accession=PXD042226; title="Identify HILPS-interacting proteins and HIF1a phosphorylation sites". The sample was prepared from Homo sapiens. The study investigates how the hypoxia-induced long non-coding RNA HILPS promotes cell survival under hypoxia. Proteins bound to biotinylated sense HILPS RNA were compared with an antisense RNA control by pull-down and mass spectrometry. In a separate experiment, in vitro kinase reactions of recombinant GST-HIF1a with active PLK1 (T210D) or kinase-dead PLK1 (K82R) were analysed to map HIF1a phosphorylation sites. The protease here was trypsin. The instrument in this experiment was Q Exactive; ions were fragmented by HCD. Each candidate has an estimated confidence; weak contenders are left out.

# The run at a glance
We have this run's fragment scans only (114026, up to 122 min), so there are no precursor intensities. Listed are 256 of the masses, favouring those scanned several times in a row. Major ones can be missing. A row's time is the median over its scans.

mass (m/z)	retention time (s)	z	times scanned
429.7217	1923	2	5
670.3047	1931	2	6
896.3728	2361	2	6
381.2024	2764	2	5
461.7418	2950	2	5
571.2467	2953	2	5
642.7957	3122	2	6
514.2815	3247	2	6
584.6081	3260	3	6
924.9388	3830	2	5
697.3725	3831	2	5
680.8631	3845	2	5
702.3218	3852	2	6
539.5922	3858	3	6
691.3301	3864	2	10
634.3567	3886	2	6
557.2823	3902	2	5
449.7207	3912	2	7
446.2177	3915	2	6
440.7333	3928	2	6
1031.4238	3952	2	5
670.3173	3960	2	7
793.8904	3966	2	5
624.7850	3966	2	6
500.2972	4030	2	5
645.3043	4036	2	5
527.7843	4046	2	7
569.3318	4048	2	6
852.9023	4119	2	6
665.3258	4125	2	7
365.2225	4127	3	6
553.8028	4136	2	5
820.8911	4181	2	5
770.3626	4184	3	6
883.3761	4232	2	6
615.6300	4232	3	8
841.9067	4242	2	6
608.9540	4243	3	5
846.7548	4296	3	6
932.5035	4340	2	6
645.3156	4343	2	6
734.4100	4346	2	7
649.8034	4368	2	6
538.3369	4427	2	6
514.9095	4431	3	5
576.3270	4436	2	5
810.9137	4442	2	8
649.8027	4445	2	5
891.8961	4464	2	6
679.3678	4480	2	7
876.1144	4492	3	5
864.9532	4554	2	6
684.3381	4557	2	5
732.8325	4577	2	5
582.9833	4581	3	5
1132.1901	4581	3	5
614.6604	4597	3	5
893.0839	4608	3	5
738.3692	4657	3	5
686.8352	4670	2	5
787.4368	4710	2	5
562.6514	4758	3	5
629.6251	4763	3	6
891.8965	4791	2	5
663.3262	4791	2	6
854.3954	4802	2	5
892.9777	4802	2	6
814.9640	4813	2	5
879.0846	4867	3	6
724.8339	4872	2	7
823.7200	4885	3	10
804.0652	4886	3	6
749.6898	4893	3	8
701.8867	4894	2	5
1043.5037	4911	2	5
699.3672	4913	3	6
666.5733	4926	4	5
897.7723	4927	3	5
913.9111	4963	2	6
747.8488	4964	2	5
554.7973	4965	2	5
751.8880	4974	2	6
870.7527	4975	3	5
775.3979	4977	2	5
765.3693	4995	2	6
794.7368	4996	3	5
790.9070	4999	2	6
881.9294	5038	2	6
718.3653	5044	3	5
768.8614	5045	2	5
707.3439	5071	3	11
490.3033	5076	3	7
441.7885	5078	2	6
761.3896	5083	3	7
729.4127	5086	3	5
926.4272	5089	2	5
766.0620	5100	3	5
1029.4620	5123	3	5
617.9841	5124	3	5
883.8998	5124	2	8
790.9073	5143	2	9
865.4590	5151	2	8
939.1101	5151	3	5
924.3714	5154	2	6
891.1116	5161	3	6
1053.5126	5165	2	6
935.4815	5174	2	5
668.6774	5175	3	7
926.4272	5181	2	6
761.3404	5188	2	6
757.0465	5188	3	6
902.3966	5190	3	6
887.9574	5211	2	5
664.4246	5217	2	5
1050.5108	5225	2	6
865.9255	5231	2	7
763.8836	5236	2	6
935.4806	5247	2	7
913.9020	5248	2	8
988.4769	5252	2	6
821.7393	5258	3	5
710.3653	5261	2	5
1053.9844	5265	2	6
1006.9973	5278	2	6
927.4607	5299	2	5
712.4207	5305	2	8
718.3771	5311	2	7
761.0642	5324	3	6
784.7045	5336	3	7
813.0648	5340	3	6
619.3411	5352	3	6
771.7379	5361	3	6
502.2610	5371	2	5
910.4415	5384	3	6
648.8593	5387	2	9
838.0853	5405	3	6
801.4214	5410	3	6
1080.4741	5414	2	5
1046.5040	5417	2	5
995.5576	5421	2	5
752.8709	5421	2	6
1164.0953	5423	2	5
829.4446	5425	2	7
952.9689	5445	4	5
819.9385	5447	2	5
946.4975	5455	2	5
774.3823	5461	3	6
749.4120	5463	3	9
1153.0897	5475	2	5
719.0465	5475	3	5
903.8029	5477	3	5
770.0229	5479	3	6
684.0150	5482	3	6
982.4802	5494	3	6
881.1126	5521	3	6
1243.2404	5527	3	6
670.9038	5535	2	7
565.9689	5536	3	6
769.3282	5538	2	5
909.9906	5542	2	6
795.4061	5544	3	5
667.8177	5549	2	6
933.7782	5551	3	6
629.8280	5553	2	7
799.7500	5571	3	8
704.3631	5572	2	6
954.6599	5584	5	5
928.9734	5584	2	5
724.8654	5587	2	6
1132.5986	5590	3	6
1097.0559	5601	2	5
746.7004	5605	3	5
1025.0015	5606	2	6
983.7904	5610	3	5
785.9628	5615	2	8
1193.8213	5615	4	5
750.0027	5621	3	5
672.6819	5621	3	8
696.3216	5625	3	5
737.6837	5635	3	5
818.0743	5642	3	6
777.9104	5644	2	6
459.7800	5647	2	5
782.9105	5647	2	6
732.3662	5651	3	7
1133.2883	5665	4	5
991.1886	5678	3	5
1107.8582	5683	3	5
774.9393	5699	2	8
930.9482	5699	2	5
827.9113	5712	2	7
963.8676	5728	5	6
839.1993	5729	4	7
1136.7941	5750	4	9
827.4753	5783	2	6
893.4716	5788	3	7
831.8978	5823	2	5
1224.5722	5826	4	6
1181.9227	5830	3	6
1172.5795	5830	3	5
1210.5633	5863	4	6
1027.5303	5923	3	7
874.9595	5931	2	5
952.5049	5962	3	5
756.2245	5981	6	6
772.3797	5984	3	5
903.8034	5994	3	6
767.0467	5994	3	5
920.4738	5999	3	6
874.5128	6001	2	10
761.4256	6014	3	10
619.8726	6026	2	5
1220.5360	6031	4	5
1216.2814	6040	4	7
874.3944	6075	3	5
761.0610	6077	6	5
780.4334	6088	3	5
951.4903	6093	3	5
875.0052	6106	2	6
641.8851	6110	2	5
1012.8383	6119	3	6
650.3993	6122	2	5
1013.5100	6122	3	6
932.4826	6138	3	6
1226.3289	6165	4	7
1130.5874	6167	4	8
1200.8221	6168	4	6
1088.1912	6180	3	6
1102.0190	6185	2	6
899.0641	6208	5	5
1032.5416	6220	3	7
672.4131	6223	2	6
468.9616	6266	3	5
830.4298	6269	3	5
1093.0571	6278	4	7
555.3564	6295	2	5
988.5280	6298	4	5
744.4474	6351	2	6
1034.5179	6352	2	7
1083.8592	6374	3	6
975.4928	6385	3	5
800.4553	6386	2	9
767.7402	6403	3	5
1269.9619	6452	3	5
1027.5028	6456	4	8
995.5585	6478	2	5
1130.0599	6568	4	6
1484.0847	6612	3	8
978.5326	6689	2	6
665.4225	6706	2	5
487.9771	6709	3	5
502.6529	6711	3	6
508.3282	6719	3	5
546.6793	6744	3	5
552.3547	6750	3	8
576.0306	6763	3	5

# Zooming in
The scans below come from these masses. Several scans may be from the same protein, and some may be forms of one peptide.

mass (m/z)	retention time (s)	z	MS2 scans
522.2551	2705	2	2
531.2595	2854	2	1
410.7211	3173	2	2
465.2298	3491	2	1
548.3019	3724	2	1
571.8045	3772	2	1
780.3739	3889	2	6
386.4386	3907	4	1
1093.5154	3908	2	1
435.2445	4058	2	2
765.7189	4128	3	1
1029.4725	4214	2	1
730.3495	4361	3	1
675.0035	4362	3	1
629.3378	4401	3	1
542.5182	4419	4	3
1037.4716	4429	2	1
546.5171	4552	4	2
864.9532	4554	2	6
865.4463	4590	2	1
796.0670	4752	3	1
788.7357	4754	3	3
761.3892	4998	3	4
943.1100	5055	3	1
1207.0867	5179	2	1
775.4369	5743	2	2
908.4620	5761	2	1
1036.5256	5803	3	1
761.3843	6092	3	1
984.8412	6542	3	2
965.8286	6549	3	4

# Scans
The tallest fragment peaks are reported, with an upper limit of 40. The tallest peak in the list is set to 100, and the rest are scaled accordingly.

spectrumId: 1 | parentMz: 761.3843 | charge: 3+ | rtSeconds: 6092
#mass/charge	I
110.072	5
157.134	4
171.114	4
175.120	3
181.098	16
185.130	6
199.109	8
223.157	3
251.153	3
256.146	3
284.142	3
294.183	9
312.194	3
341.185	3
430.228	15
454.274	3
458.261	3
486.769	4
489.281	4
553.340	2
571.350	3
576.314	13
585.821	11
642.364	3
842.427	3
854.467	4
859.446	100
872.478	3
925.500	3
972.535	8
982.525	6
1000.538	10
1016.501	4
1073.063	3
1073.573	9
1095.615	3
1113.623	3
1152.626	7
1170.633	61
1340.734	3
Ion assignments: 982.525 is y7 | 341.185 is b4-H2O | 454.274 is b5-H2O | 175.120 is y1
Candidates, best first:
- ATVSIN[Deamidated]DSVSDLPKM[Oxidation]QFKER 0.25
- LAEERAALAAENADGEPGADRR 0.20

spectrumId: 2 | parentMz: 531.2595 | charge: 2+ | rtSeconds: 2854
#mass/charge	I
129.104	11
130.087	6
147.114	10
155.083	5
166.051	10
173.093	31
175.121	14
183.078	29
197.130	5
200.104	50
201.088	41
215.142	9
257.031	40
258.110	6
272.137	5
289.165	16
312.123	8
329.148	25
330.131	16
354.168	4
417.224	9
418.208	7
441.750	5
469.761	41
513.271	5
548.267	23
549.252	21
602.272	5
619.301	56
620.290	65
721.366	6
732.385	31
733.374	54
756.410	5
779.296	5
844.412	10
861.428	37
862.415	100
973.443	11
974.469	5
Ion assignments: 862.415 is y7 | 620.290 is y5 | 733.374 is y6 | 200.104 is b2 | 183.078 is b2-NH3 | 329.148 is b3 | 549.252 is y4 | 289.165 is y2 | 175.121 is y1 | 973.443 is y8-NH3 | 844.412 is y7-H2O | 312.123 is b3-NH3 | 418.208 is y3 | 258.110 is int. QE | 513.271 is b5 | 272.137 is y2-NH3
Candidates, best first:
- AQEIAMQ[Deamidated]NR 0.95

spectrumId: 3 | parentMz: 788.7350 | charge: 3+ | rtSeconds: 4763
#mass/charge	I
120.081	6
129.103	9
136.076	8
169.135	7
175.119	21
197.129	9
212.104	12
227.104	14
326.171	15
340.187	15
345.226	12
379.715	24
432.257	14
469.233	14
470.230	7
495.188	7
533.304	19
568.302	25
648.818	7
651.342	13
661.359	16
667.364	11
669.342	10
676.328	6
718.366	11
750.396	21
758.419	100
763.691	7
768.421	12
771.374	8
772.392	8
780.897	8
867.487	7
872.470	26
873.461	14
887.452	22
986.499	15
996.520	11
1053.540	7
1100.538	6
Ion assignments: 758.419 is y7 | 872.470 is y8 | 568.302 is b5 | 379.715 is y7(2+) | 750.396 is b7-H2O | 175.119 is y1 | 533.304 is y5 | 661.359 is y6 | 340.187 is int. PEI | 986.499 is y9 | 326.171 is b3 | 227.104 is int. PE | 432.257 is y4 | 469.233 is int. PEIE | 212.104 is int. PN | 345.226 is y3 | 768.421 is b7 | 667.364 is b6 | 996.520 is b9 | 669.342 is int. PEIEVT | 197.129 is b2 | 1053.540 is b10 | 169.135 is a2 | 867.487 is b8 | 676.328 is y13-NH3(2+) | 1100.538 is y10
Candidates, best first:
- VPEIEVTVEGPNNNNPQTSAVR 0.99

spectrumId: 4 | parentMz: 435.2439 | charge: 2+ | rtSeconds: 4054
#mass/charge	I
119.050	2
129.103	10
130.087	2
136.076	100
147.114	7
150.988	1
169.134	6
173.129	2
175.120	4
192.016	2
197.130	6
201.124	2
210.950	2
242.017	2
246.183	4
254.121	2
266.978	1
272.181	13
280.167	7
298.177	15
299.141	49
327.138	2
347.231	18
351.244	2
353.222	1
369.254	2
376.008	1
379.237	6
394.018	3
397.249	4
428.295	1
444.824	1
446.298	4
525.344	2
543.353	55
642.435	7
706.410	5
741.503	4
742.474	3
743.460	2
Ion assignments: 136.076 is immonium Y | 543.353 is y5 | 299.141 is a2 | 347.231 is y3 | 298.177 is int. PVT | 272.181 is y5(2+) | 129.103 is y1-H2O | 147.114 is y1 | 280.167 is int. PVT-H2O | 197.130 is int. PV | 169.134 is int. PV-CO | 706.410 is y6 | 446.298 is y4 | 397.249 is int. PVTV | 246.183 is y2 | 173.129 is int. VT-CO | 201.124 is int. VT | 525.344 is y5-H2O | 130.087 is y1-NH3 | 327.138 is b2 | 428.295 is y4-H2O
Candidates, best first:
- YYPVTVK 0.99

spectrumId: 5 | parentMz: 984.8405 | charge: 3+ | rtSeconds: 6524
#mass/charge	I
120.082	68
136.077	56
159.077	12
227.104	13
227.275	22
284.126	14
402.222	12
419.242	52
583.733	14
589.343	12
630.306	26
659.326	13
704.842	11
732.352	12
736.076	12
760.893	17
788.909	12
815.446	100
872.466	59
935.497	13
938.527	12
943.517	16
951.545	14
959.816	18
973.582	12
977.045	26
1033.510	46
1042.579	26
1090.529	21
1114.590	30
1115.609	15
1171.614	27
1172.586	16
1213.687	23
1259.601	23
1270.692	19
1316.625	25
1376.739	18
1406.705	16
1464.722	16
Ion assignments: 120.082 is immonium F | 872.466 is y7 | 136.077 is immonium Y | 419.242 is y3 | 1033.510 is b9 | 1171.614 is y10 | 1042.579 is y9 | 1259.601 is b11 | 1270.692 is y11 | 284.126 is int. PE[Carbamidomethyl] | 227.104 is int. PE | 589.343 is y5
Candidates, best first:
- VPYPVFESNPEFLYVEGLPE[Carbamidomethyl]GIPFR 0.35

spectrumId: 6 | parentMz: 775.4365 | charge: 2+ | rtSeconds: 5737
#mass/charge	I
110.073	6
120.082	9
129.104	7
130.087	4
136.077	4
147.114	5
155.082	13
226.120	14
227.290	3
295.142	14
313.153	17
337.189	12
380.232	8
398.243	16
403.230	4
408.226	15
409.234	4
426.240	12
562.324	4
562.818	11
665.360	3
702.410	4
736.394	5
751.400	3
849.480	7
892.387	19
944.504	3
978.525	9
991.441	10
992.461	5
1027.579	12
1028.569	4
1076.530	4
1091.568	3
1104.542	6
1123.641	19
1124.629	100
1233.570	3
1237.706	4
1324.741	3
Ion assignments: 1123.641 is y10 | 313.153 is b4 | 398.243 is a5 | 408.226 is b5-H2O | 226.120 is b3 | 295.142 is b4-H2O | 155.082 is b2 | 426.240 is b5 | 129.104 is y1-H2O | 147.114 is y1 | 130.087 is y1-NH3 | 562.324 is y10(2+)
Candidates, best first:
- PGASLPPLDLQALEK via the M+1 peak 0.80

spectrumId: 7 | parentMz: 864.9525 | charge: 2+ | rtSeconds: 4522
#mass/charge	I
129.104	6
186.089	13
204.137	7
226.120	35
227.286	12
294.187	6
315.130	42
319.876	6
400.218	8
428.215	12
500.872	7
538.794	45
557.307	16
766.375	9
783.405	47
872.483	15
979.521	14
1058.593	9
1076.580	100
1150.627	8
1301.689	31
Ion assignments: 1076.580 is y11 | 783.405 is y8 | 538.794 is y11(2+) | 315.130 is b3 | 226.120 is int. PQ | 1301.689 is y13 | 557.307 is y6 | 979.521 is y10 | 186.089 is b2 | 428.215 is b4 | 766.375 is y8-NH3 | 400.218 is a4 | 204.137 is y2 | 129.104 is y1-H2O
Candidates, best first:
- ANELPQPPVPEPANAGK 0.99

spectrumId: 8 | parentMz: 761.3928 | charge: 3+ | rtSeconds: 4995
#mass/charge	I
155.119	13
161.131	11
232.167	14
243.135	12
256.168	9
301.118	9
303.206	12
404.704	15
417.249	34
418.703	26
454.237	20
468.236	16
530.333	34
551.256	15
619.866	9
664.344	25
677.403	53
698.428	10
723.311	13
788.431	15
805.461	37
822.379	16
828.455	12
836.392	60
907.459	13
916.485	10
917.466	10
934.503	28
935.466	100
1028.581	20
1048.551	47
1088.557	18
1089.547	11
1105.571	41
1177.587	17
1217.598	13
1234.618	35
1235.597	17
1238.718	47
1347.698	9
Ion assignments: -
Candidates, best first: no peptide assigned

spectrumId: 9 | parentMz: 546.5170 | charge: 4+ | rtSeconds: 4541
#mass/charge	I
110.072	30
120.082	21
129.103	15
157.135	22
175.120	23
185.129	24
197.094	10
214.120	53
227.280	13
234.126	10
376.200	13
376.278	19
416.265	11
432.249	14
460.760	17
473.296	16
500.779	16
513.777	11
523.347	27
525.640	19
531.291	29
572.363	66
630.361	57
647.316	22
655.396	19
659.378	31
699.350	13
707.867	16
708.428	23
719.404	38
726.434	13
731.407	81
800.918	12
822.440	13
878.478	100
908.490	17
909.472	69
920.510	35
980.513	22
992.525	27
Ion assignments: 110.072 is immonium H | 708.428 is y6-H2O | 175.120 is y1 | 647.316 is y16(3+) | 655.396 is y5 | 707.867 is y12(2+) | 500.779 is y8(2+) | 432.249 is y7(2+) | 726.434 is y6 | 699.350 is y18(3+) | 800.918 is y13(2+)
Candidates, best first:
- SGVSDHWALDDHHALH[Oxidation]LTR 0.70

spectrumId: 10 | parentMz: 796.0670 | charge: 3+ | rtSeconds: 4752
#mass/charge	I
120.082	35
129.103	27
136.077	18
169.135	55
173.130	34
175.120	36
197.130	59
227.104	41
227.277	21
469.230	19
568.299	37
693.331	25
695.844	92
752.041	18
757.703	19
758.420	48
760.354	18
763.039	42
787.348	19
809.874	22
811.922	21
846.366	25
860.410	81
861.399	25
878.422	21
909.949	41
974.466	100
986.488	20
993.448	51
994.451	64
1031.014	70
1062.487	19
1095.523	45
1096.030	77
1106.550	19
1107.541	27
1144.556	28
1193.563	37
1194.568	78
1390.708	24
Ion assignments: 974.466 is y18(2+) | 860.410 is y16(2+) | 1096.030 is y20(2+) iso1 | 1031.014 is y19(2+) | 197.130 is b2 | 169.135 is a2 | 758.420 is y7 | 1095.523 is y20(2+) | 763.039 is y21(3+) | 909.949 is y17(2+) | 227.104 is int. PE | 568.299 is b5 | 175.120 is y1 | 809.874 is y15(2+) | 986.488 is y9 | 469.230 is int. PEIE | 760.354 is y14(2+)
Candidates, best first:
- VPEIEVTVEGPNNNNPQTSAVR with a sodium ion in place of a proton (+21.982 Da) (unlocalised) 0.40

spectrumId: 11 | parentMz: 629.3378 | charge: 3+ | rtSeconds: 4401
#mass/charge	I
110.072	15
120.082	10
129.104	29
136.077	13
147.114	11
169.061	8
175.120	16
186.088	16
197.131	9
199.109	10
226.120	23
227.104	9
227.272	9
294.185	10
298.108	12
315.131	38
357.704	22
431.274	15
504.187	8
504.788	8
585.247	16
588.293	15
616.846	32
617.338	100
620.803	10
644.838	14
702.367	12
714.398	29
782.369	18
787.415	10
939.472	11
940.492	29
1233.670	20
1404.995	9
Ion assignments: 617.338 is y6 | 315.131 is b3 | 940.492 is y9 | 714.398 is y7 | 226.120 is int. PQ | 357.704 is y7(2+) | 1233.670 is y12 | 186.088 is b2 | 175.120 is y1 | 431.274 is y4 | 298.108 is b3-NH3 | 294.185 is int. PPV | 199.109 is int. PE-CO | 197.131 is int. PV | 227.104 is int. PE | 169.061 is b2-NH3
Candidates, best first:
- ANELPQPPVPEPAN[Deamidated]AGKR 0.35

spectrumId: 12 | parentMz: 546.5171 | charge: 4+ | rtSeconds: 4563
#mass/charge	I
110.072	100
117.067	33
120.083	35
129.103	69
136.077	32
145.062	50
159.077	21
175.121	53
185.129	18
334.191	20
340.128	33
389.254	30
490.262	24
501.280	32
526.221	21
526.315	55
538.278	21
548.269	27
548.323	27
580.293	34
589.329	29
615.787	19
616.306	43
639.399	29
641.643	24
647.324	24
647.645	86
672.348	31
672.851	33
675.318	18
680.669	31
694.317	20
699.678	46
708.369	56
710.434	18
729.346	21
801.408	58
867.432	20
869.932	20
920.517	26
Ion assignments: 110.072 is immonium H | 526.315 is y4 | 175.121 is y1 | 145.062 is b2 | 340.128 is int. SDH | 117.067 is a2 | 672.851 is y11(2+) iso1 | 672.348 is y11(2+) | 389.254 is y3 | 639.399 is y5 | 647.324 is y16(3+) | 334.191 is y8(3+) | 710.434 is y6
Candidates, best first:
- SGVSDHWALDDH[Oxidation]HALHLTR 0.15
- SGVSDHWALDDHH[Oxidation]ALHLTR 0.15
The doubt is over which residue is modified.

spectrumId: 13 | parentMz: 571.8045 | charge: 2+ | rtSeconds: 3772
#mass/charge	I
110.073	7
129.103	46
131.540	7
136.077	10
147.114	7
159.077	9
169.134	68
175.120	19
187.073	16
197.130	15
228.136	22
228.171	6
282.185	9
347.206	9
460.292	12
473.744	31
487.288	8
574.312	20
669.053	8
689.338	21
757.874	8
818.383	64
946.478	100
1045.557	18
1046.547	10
Ion assignments: 946.478 is y7 | 169.134 is a2 | 818.383 is y6 | 473.744 is y7(2+) | 689.338 is y5 | 574.312 is y4 | 175.120 is y1 | 1045.557 is y8 | 197.130 is b2 | 228.171 is int. VK
Candidates, best first:
- PVKEDWNVR 0.99

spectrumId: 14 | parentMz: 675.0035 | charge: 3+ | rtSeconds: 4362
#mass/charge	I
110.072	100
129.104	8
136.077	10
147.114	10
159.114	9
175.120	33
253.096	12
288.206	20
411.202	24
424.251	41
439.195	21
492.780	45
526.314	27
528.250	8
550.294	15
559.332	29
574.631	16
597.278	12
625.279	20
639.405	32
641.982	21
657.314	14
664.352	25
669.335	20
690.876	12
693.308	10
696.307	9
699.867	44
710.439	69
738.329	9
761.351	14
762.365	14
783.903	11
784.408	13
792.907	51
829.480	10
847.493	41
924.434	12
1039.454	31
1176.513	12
Ion assignments: 110.072 is immonium H | 710.439 is y6 | 792.907 is y13(2+) | 492.780 is y8(2+) | 699.867 is y12(2+) | 847.493 is y7 | 424.251 is y7(2+) | 175.120 is y1 | 639.405 is y5 | 1039.454 is b9 | 526.314 is y4 | 664.352 is y11(2+) | 411.202 is a4 | 439.195 is b4 | 641.982 is y16(3+) | 625.279 is b5 | 669.335 is precursor-NH3(3+) | 574.631 is y14(3+) | 550.294 is y9(2+) | 784.408 is y13-NH3(2+) | 253.096 is int. DH | 597.278 is a5 | 690.876 is y12-H2O(2+) | 1176.513 is b10 | 924.434 is b8 | 783.903 is y13-H2O(2+) | 829.480 is y7-H2O | 696.307 is b6 | 159.114 is a2
Candidates, best first:
- VSDHWALDDHHALHLTR 0.99

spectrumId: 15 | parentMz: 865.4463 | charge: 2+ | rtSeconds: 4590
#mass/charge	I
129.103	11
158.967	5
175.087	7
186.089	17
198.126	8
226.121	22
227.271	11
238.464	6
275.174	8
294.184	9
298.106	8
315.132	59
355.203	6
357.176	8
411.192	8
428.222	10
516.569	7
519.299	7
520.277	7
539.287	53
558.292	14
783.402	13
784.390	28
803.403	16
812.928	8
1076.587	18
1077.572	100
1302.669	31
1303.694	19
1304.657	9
Relative to scan 7, this peptide measures about 0.99 Da heavier. Shared peaks include that scan's b2, b3 and b4. Shifted by that mass, divided by the ion's charge: scan 7's y6 to 558.292, y8 to 784.390, y11 to 1077.572, y11(2+) to 539.287, y13 to 1302.669.
Ion assignments: 1077.572 is y11 | 315.132 is b3 | 539.287 is y11(2+) | 1302.669 is y13 | 784.390 is y8 | 226.121 is int. PQ | 186.089 is b2 | 558.292 is y6 | 129.103 is y1-H2O | 428.222 is b4 | 294.184 is int. PPV | 198.126 is int. PQ-CO | 411.192 is b4-NH3 | 298.106 is b3-NH3 | 275.174 is y3 | 520.277 is int. PPVPE | 519.299 is int. PQPPV
Candidates, best first:
- ANELPQPPVPEPAN[Deamidated]AGK 0.85

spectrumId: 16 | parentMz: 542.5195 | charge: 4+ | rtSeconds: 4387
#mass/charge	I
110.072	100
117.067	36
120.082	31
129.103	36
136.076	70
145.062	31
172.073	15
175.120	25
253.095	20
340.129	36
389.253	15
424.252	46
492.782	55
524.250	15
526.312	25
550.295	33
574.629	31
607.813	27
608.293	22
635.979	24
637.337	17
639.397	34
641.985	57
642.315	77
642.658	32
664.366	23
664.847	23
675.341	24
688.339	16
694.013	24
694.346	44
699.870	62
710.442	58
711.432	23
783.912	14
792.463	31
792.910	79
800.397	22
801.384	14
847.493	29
Relative to scan 14, this peptide measures about 144.06 Da heavier. Shared peaks include scan 14's y7, y7(2+), y8(2+), y9(2+), y12(2+), y13(2+), y14(3+) and y16(3+).
Ion assignments: 110.072 is immonium H | 792.910 is y13(2+) | 642.315 is y16(3+) iso1 | 699.870 is y12(2+) | 710.442 is y6 | 641.985 is y16(3+) | 492.782 is y8(2+) | 424.252 is y7(2+) | 694.346 is y18(3+) iso1 | 117.067 is a2 | 340.129 is int. SDH | 639.397 is y5 | 550.295 is y9(2+) | 574.629 is y14(3+) | 145.062 is b2 | 847.493 is y7 | 607.813 is y10(2+) | 175.120 is y1 | 526.312 is y4 | 694.013 is y18(3+) | 253.095 is int. DH | 389.253 is y3 | 783.912 is y13-H2O(2+)
Candidates, best first:
- SGVSDHWALDDHHALHLTR 0.99

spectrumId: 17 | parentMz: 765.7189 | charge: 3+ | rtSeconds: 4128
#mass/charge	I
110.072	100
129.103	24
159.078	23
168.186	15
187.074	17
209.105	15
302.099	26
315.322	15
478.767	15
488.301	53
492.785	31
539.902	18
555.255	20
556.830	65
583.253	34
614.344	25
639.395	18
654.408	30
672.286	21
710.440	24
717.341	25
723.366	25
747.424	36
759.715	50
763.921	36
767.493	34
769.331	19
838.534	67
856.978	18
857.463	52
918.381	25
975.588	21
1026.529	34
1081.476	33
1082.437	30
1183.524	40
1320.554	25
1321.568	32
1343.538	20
Compared with scan 16, the neutral mass is about 128.09 Da heavier. Moved by the same mass, divided by the ion's charge: scan 16's y4 to 654.408 (y5 here), y5 to 767.493 (y6 here), y6 to 838.534 (y7 here), y7 to 975.588 (y8 here), y7(2+) to 488.301 (y8(2+) here).
Ion assignments: 110.072 is immonium H | 838.534 is y7 | 556.830 is y9(2+) | 488.301 is y8(2+) | 759.715 is precursor-H2O(3+) | 1183.524 is b11 | 763.921 is y13(2+) | 1026.529 is y17(2+) | 767.493 is y6 | 583.253 is b6 | 1321.568 is b12 iso1 | 654.408 is y5 | 1320.554 is b12 | 614.344 is y10(2+) | 129.103 is y1-H2O | 975.588 is y8 | 555.255 is a6 | 769.331 is b7 | 209.105 is int. HA
Candidates, best first:
- SGVSDHWALDDHHALHLTRK 0.90

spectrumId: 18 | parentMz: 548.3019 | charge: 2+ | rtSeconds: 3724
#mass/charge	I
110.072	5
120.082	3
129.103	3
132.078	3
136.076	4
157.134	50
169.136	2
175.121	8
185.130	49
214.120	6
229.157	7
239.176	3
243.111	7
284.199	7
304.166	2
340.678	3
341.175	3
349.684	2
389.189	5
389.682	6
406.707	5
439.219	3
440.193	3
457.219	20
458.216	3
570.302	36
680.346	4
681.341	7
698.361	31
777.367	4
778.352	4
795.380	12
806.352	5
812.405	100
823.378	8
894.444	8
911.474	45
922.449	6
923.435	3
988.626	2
Ion assignments: 812.405 is y6 | 157.134 is a2 | 185.130 is b2 | 911.474 is y7 | 570.302 is y4 | 698.361 is y5 | 457.219 is y3 | 795.380 is y6-NH3 | 175.121 is y1 | 894.444 is y7-NH3 | 243.111 is int. NQ | 284.199 is b3 | 681.341 is y5-NH3 | 214.120 is int. VN | 110.072 is immonium H | 406.707 is y6(2+) | 680.346 is y5-H2O | 341.175 is y5-NH3(2+) | 440.193 is y3-NH3 | 340.678 is y5-H2O(2+) | 304.166 is y2 | 349.684 is y5(2+)
Candidates, best first:
- ALVNQLH[Oxidation]ER 0.90

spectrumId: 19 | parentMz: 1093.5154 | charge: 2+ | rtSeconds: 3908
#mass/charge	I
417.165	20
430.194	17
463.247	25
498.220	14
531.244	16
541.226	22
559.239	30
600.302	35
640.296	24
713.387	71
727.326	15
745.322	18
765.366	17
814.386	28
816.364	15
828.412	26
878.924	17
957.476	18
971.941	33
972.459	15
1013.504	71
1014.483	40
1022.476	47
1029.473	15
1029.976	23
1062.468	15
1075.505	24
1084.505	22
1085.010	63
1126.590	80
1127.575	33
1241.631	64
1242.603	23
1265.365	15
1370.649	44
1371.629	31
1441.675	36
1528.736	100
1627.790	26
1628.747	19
Ion assignments: 1528.736 is y14 | 1126.590 is y10 | 1013.504 is y9 | 713.387 is y5 | 1085.010 is precursor-NH3(2+) | 1022.476 is y19(2+) | 1370.649 is y12 | 1441.675 is y13 | 600.302 is y4 | 971.941 is y18(2+) | 559.239 is b6 | 814.386 is y15(2+) | 1627.790 is y15 | 828.412 is y6 | 463.247 is y3 | 640.296 is b7-H2O | 541.226 is b6-H2O | 1084.505 is precursor-H2O(2+) | 417.165 is int. TGEE | 745.322 is b8 | 430.194 is b5 | 878.924 is y16(2+) | 531.244 is a6 | 727.326 is b8-H2O | 816.364 is b9
Candidates, best first:
- AATGEEVSAEDLGGADLHC[Carbamidomethyl]RK 0.99

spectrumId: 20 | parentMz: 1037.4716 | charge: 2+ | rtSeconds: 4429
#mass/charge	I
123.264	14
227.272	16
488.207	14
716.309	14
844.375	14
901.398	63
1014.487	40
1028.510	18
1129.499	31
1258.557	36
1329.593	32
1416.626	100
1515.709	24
Compared with scan 19, this peptide measures about 112.09 Da lighter. Moved by the same mass: scan 19's y4 to 488.207 (y3 here), y6 to 716.309 (y5 here), y9 to 901.398 (y8 here), y10 to 1014.487 (y9 here), y12 to 1258.557 (y11 here).
Ion assignments: 1416.626 is y13 | 901.398 is y8 | 1014.487 is y9 | 1258.557 is y11 | 1329.593 is y12 | 1129.499 is y10 | 1515.709 is y14 | 844.375 is y7 | 488.207 is y3 | 716.309 is y5
Candidates, best first:
- AATGEEVSAEDLGGADLH[Oxidation]C[Carbamidomethyl]R 0.75

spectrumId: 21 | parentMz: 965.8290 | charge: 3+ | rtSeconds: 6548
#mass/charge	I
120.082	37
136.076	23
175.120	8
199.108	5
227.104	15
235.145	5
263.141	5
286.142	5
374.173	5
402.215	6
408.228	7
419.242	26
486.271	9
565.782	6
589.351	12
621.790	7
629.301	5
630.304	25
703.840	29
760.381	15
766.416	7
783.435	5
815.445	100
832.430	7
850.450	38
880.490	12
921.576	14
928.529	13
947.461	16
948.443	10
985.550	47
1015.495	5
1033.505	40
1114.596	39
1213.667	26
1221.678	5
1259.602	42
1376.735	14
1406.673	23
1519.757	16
Ion assignments: 815.445 is y7 | 985.550 is y9 | 1259.602 is b11 | 1033.505 is b9 | 1114.596 is y10 | 120.082 is immonium F | 1213.667 is y11 | 419.242 is y3 | 1406.673 is b12 | 136.076 is immonium Y | 1519.757 is b13 | 227.104 is int. PE | 1376.735 is y12 | 928.529 is y8 | 589.351 is y5 | 175.120 is y1 | 408.228 is y7(2+) | 832.430 is b7 | 402.215 is y3-NH3 | 235.145 is int. YV-CO | 1015.495 is b9-H2O | 199.108 is int. PE-CO | 374.173 is int. PEF | 263.141 is int. YV | 286.142 is int. VEG
Candidates, best first:
- VPYPVFESNPEFLYVEGLPEGIPFR 0.95

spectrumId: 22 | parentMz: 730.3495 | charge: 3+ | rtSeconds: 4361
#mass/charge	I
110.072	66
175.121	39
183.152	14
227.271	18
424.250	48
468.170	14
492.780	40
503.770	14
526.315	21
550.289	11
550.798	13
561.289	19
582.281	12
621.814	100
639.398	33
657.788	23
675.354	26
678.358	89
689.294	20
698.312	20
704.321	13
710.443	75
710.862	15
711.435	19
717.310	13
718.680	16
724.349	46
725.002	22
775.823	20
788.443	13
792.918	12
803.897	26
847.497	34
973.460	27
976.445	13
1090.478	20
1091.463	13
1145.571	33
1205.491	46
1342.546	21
Against scan 16, this peptide measures about 21.98 Da heavier. Shared peaks include that scan's y1, y4, y5, y6, y7, y7(2+) and y8(2+). Shifted by that mass, divided by the ion's charge: that scan's y9(2+) to 561.289, y12(2+) to 710.862, y13(2+) to 803.897.
Ion assignments: 710.443 is y6 | 110.072 is immonium H | 424.250 is y7(2+) | 1205.491 is b11 | 724.349 is precursor-H2O(3+) | 492.780 is y8(2+) | 175.121 is y1 | 847.497 is y7 | 639.398 is y5 | 973.460 is y16(2+) | 675.354 is y11(2+) | 803.897 is y13(2+) | 1342.546 is b12 | 526.315 is y4 | 775.823 is b14(2+) | 561.289 is y9(2+) | 710.862 is y12(2+)
Candidates, best first:
- SGVSDHWALDDHHALHLTR, carrying a sodium ion in place of a proton (+21.982 Da) at an undetermined site 0.90

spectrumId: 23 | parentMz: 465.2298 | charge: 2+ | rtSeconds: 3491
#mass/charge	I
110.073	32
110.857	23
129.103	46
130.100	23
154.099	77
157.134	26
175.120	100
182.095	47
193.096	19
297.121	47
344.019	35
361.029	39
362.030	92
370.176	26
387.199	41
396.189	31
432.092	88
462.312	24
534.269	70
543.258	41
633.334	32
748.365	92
Ion assignments: -
Candidates, best first: not identified

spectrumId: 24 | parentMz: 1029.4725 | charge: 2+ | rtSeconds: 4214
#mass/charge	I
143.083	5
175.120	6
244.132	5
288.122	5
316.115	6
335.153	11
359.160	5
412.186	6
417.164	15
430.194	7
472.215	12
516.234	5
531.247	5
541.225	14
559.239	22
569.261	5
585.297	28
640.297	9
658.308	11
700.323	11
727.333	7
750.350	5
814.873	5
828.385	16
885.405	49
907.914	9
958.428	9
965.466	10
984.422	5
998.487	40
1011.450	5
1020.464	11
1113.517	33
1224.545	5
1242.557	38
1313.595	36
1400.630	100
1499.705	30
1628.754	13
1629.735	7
Relative to scan 19, the neutral mass is about 128.09 Da lighter. The peaks in common include scan 19's b5 and b6. Shifted by that mass: scan 19's y3 to 335.153 (y2 here), y4 to 472.215 (y3 here), y5 to 585.297 (y4 here), y6 to 700.323 (y5 here), y9 to 885.405 (y8 here).
Ion assignments: 1400.630 is y13 | 885.405 is y8 | 998.487 is y9 | 1242.557 is y11 | 1313.595 is y12 | 1113.517 is y10 | 1499.705 is y14 | 585.297 is y4 | 559.239 is b6 | 828.385 is y7 | 417.164 is int. TGEE | 541.225 is b6-H2O | 1628.754 is y15 | 472.215 is y3 | 1020.464 is precursor-H2O(2+) | 658.308 is b7 | 700.323 is y5 | 335.153 is y2 | 640.297 is b7-H2O | 907.914 is y17(2+) | 958.428 is y18(2+) | 430.194 is b5 | 727.333 is b8-H2O | 316.115 is int. GEE | 175.120 is y1 | 412.186 is b5-H2O | 750.350 is y14(2+) | 288.122 is int. TGE | 1224.545 is y11-H2O | 814.873 is y15(2+) | 359.160 is int. ATGE | 143.083 is b2 | 244.132 is b3 | 531.247 is a6
Candidates, best first:
- AATGEEVSAEDLGGADLHC[Carbamidomethyl]R 0.99

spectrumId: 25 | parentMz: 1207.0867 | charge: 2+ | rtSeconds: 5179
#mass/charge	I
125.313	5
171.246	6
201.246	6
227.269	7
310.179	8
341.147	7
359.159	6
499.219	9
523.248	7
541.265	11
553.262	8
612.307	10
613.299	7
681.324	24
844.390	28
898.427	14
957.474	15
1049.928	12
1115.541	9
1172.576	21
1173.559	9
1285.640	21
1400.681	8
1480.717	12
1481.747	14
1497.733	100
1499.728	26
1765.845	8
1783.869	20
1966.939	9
Ion assignments: 1497.733 is y13 | 844.390 is y6 | 681.324 is y5 | 1285.640 is y11 | 1172.576 is y10 | 1783.869 is y16 | 957.474 is y7 | 898.427 is b10-H2O | 1480.717 is y13-NH3 | 541.265 is int. PDLGSA | 612.307 is b7-H2O | 499.219 is b6-H2O | 1115.541 is y9 | 1966.939 is y18-NH3 | 1765.845 is y16-H2O | 553.262 is y4 | 1400.681 is y12 | 310.179 is y2 | 341.147 is b4-H2O | 359.159 is b4
Candidates, best first:
- GDSVASLGTQPDLGSALYQENYK 0.99

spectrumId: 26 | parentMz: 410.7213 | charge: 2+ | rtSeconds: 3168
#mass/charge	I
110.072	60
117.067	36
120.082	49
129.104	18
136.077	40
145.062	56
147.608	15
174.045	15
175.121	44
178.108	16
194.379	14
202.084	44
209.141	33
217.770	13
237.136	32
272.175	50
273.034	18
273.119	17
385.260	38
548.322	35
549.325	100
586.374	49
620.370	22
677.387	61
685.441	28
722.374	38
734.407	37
Ion assignments: 145.062 is b2 | 272.175 is y2 | 175.121 is y1 | 202.084 is b3 | 136.077 is immonium Y | 385.260 is y3 | 117.067 is a2 | 548.322 is y4 | 273.119 is b4
Candidates, best first:
- SGGAYLPR 0.99

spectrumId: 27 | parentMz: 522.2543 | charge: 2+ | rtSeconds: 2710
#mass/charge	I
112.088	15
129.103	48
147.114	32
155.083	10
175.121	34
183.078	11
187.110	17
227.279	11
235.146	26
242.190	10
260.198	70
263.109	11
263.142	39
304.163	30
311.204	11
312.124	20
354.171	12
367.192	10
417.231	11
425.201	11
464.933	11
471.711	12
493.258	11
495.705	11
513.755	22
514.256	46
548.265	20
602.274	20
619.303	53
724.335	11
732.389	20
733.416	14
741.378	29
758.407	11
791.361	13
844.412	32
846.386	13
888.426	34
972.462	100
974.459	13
Ion assignments: 972.462 is y8 | 619.303 is y5 | 175.121 is y1 | 844.412 is y7-NH3 | 548.265 is y4 | 732.389 is y6 | 602.274 is y5-NH3 | 312.124 is b3 | 112.088 is immonium R-NH3 | 354.171 is int. Q[Ammonia-loss]EI | 183.078 is b2 | 155.083 is a2
Candidates, best first:
- AQ[Ammonia-loss]EIAMQNR 0.60

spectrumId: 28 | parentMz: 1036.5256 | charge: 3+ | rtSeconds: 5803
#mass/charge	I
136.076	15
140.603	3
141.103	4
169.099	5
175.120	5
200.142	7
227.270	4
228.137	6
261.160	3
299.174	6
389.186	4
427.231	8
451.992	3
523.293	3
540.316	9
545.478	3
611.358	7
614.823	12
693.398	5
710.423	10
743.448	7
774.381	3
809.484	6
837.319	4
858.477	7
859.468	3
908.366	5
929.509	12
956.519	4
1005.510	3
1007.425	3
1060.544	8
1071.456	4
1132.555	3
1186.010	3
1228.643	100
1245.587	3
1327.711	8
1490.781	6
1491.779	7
Ion assignments: 1228.643 is y11 | 136.076 is immonium Y | 614.823 is y11(2+) | 929.509 is y8 | 710.423 is b7 | 540.316 is b5 | 1060.544 is y9 | 427.231 is b4 | 1327.711 is y12 | 200.142 is a2 | 743.448 is y6 | 1491.779 is y13 iso1 | 858.477 is y7 | 611.358 is b6 | 299.174 is b3 | 228.137 is b2 | 809.484 is b8 | 1490.781 is y13 | 693.398 is b7-NH3 | 169.099 is int. PA | 175.120 is y1 | 141.103 is int. PA-CO | 956.519 is b9 | 523.293 is b5-NH3
Candidates, best first:
- NIAQIAVVM[Oxidation]GSC[Carbamidomethyl]TAGGAYVPAMADENIIVR 0.99

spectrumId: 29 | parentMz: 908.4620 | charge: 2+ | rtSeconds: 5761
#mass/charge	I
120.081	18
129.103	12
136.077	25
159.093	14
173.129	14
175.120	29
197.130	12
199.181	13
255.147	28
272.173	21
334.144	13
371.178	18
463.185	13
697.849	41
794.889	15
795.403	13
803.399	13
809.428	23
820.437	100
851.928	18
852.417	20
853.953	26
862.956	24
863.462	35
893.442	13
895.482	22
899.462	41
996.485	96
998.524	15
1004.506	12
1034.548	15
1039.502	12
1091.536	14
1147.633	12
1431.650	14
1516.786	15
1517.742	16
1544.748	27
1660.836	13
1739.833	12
Ion assignments: 820.437 is y8 | 996.485 is b8 | 899.462 is precursor-H2O(2+) | 175.120 is y1 | 255.147 is y2-NH3 | 1544.748 is b14 | 136.077 is immonium Y | 272.173 is y2 | 371.178 is b3 | 851.928 is y15(2+) | 794.889 is y14-NH3(2+) | 1431.650 is b13 | 803.399 is y14(2+) | 1039.502 is y10-NH3
Candidates, best first:
- LPC[Carbamidomethyl]IYLVDSGGAYLPR plus a sodium ion in place of a proton (+21.982 Da), site not determined 0.40

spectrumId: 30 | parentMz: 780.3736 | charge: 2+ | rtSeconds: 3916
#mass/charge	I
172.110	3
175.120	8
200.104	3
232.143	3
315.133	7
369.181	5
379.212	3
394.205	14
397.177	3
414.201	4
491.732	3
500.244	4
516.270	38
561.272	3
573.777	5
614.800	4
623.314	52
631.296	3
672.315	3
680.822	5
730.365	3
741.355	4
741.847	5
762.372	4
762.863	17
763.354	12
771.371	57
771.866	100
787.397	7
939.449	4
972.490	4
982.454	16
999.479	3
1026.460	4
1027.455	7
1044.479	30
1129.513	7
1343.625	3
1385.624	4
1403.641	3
Ion assignments: 771.866 is precursor-NH3(2+) | 771.371 is precursor-H2O(2+) | 623.314 is y10(2+) | 516.270 is y4 | 1044.479 is b9 | 982.454 is y8-NH3 | 394.205 is y6(2+) | 175.120 is y1 | 315.133 is b3 | 1027.455 is b9-NH3 | 1129.513 is y9-NH3 | 787.397 is y6 | 680.822 is y11(2+) | 573.777 is y9(2+) | 500.244 is y8(2+) | 414.201 is b4 | 1026.460 is b9-H2O | 1385.624 is b12 | 614.800 is y10-NH3(2+) | 631.296 is y5 | 232.143 is y2 | 999.479 is y8 | 397.177 is b4-NH3 | 491.732 is y8-NH3(2+) | 172.110 is a2 | 200.104 is b2 | 379.212 is y3 | 1343.625 is y11-NH3 | 672.315 is y11-NH3(2+) | 561.272 is b5
Candidates, best first:
- QADVFPDRDHFGR 0.99

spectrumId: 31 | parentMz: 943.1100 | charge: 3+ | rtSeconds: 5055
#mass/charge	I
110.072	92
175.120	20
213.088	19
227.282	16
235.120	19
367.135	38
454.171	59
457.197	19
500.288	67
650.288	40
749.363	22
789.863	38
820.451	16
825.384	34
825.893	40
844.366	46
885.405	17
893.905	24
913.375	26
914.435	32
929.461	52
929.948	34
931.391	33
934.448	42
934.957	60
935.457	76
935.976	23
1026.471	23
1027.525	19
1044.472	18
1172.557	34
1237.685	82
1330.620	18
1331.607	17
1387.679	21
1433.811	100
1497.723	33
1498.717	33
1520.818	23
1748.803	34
Ion assignments: -
Candidates, best first: unidentified

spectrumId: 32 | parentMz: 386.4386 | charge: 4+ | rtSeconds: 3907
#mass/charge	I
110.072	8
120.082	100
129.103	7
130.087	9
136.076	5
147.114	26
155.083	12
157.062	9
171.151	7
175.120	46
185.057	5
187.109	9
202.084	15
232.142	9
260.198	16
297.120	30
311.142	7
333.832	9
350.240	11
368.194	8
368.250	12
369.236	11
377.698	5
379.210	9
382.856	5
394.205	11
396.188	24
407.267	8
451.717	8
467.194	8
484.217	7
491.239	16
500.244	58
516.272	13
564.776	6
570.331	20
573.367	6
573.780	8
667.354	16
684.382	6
Relative to scan 30, this peptide measures about 17.01 Da lighter. Recurring here: scan 30's y1, y2, y3, y4, y6(2+), y8(2+) and y9(2+).
Ion assignments: 120.082 is immonium F | 500.244 is y8(2+) | 175.120 is y1 | 491.239 is y8-H2O(2+) | 516.272 is y4 | 155.083 is a2 | 394.205 is y6(2+) | 333.832 is y8(3+) | 232.142 is y2 | 379.210 is y3 | 573.780 is y9(2+) | 451.717 is y7(2+) | 110.072 is immonium H | 484.217 is int. PDRD | 564.776 is y9-H2O(2+) | 382.856 is y9(3+)
Candidates, best first:
- [Gln->pyro-Glu]-QADVFPDRDHFGR 0.90

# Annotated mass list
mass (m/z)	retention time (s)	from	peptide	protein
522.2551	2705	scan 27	AQ[Ammonia-loss]EIAMQNR (uncertain)	MCCC2, if the peptide is right
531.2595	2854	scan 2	AQEIAMQ[Deamidated]NR	MCCC2
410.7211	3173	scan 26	SGGAYLPR	MCCC2
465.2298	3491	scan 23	no label	-
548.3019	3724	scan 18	ALVNQLH[Oxidation]ER	MCCC2
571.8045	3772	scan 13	PVKEDWNVR	GTF2I
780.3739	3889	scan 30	QADVFPDRDHFGR	MCCC2
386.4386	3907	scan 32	[Gln->pyro-Glu]-QADVFPDRDHFGR	MCCC2
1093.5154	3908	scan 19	AATGEEVSAEDLGGADLHC[Carbamidomethyl]RK	MCCC2
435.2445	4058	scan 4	YYPVTVK	MCCC2
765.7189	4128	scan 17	SGVSDHWALDDHHALHLTRK	MCCC2
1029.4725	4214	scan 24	AATGEEVSAEDLGGADLHC[Carbamidomethyl]R	MCCC2
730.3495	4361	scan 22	SGVSDHWALDDHHALHLTR plus a sodium ion in place of a proton (+21.982 Da), site not determined	MCCC2
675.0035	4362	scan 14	VSDHWALDDHHALHLTR	MCCC2
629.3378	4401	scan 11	ANELPQPPVPEPAN[Deamidated]AGKR (only a guess)	GTF2I, if the peptide is right
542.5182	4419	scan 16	SGVSDHWALDDHHALHLTR	MCCC2
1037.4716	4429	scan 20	AATGEEVSAEDLGGADLH[Oxidation]C[Carbamidomethyl]R (uncertain)	MCCC2, if the peptide is right
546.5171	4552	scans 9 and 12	SGVSDHWALDDHHALH[Oxidation]LTR (uncertain)	MCCC2, if the peptide is right
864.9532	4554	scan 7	ANELPQPPVPEPANAGK	GTF2I
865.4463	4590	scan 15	ANELPQPPVPEPAN[Deamidated]AGK	GTF2I
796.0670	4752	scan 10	VPEIEVTVEGPNNNNPQTSAVR + a sodium ion in place of a proton (+21.982 Da) (site open) (only a guess)	GTF2I, if the peptide is right
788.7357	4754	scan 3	VPEIEVTVEGPNNNNPQTSAVR	GTF2I
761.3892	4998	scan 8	no label	-
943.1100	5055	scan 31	no label	-
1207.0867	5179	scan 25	GDSVASLGTQPDLGSALYQENYK	MCCC2
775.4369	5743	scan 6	PGASLPPLDLQALEK via the M+1 peak (uncertain)	PC, if the peptide is right
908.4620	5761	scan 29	LPC[Carbamidomethyl]IYLVDSGGAYLPR with a sodium ion in place of a proton (+21.982 Da); the site is not settled (only a guess)	MCCC2, if the peptide is right
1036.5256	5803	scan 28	NIAQIAVVM[Oxidation]GSC[Carbamidomethyl]TAGGAYVPAMADENIIVR	MCCC2
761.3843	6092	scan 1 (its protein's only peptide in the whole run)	ATVSIN[Deamidated]DSVSDLPKM[Oxidation]QFKER (only a guess)	FREM2, if the peptide is right (rests on one peptide)
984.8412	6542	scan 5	VPYPVFESNPEFLYVEGLPE[Carbamidomethyl]GIPFR (only a guess)	GTF2I, if the peptide is right
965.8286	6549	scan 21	VPYPVFESNPEFLYVEGLPEGIPFR	GTF2I

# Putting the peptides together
- Scans 2, 4, 14, 16, 17, 18, 19, 22, 24, 25, 26, 28, 30 and 32: 12 peptides of Methylcrotonoyl-CoA carboxylase beta chain, mitochondrial (MCCC2, Q9HCC0). These scans cover residues 25-47, 51-59, 145-151, 156-164, 173-193, 205-234 and 249-289 of its 563 residues. Scans 9, 12, 20, 27 and 29 may belong here too.
- Scans 3, 7, 13, 15 and 21: 4 peptides of General transcription factor II-I (GTF2I, P78347). These scans cover residues 327-343, 559-567, 595-619 and 681-702 of its 998 residues. Scans 5, 10 and 11 may belong here too.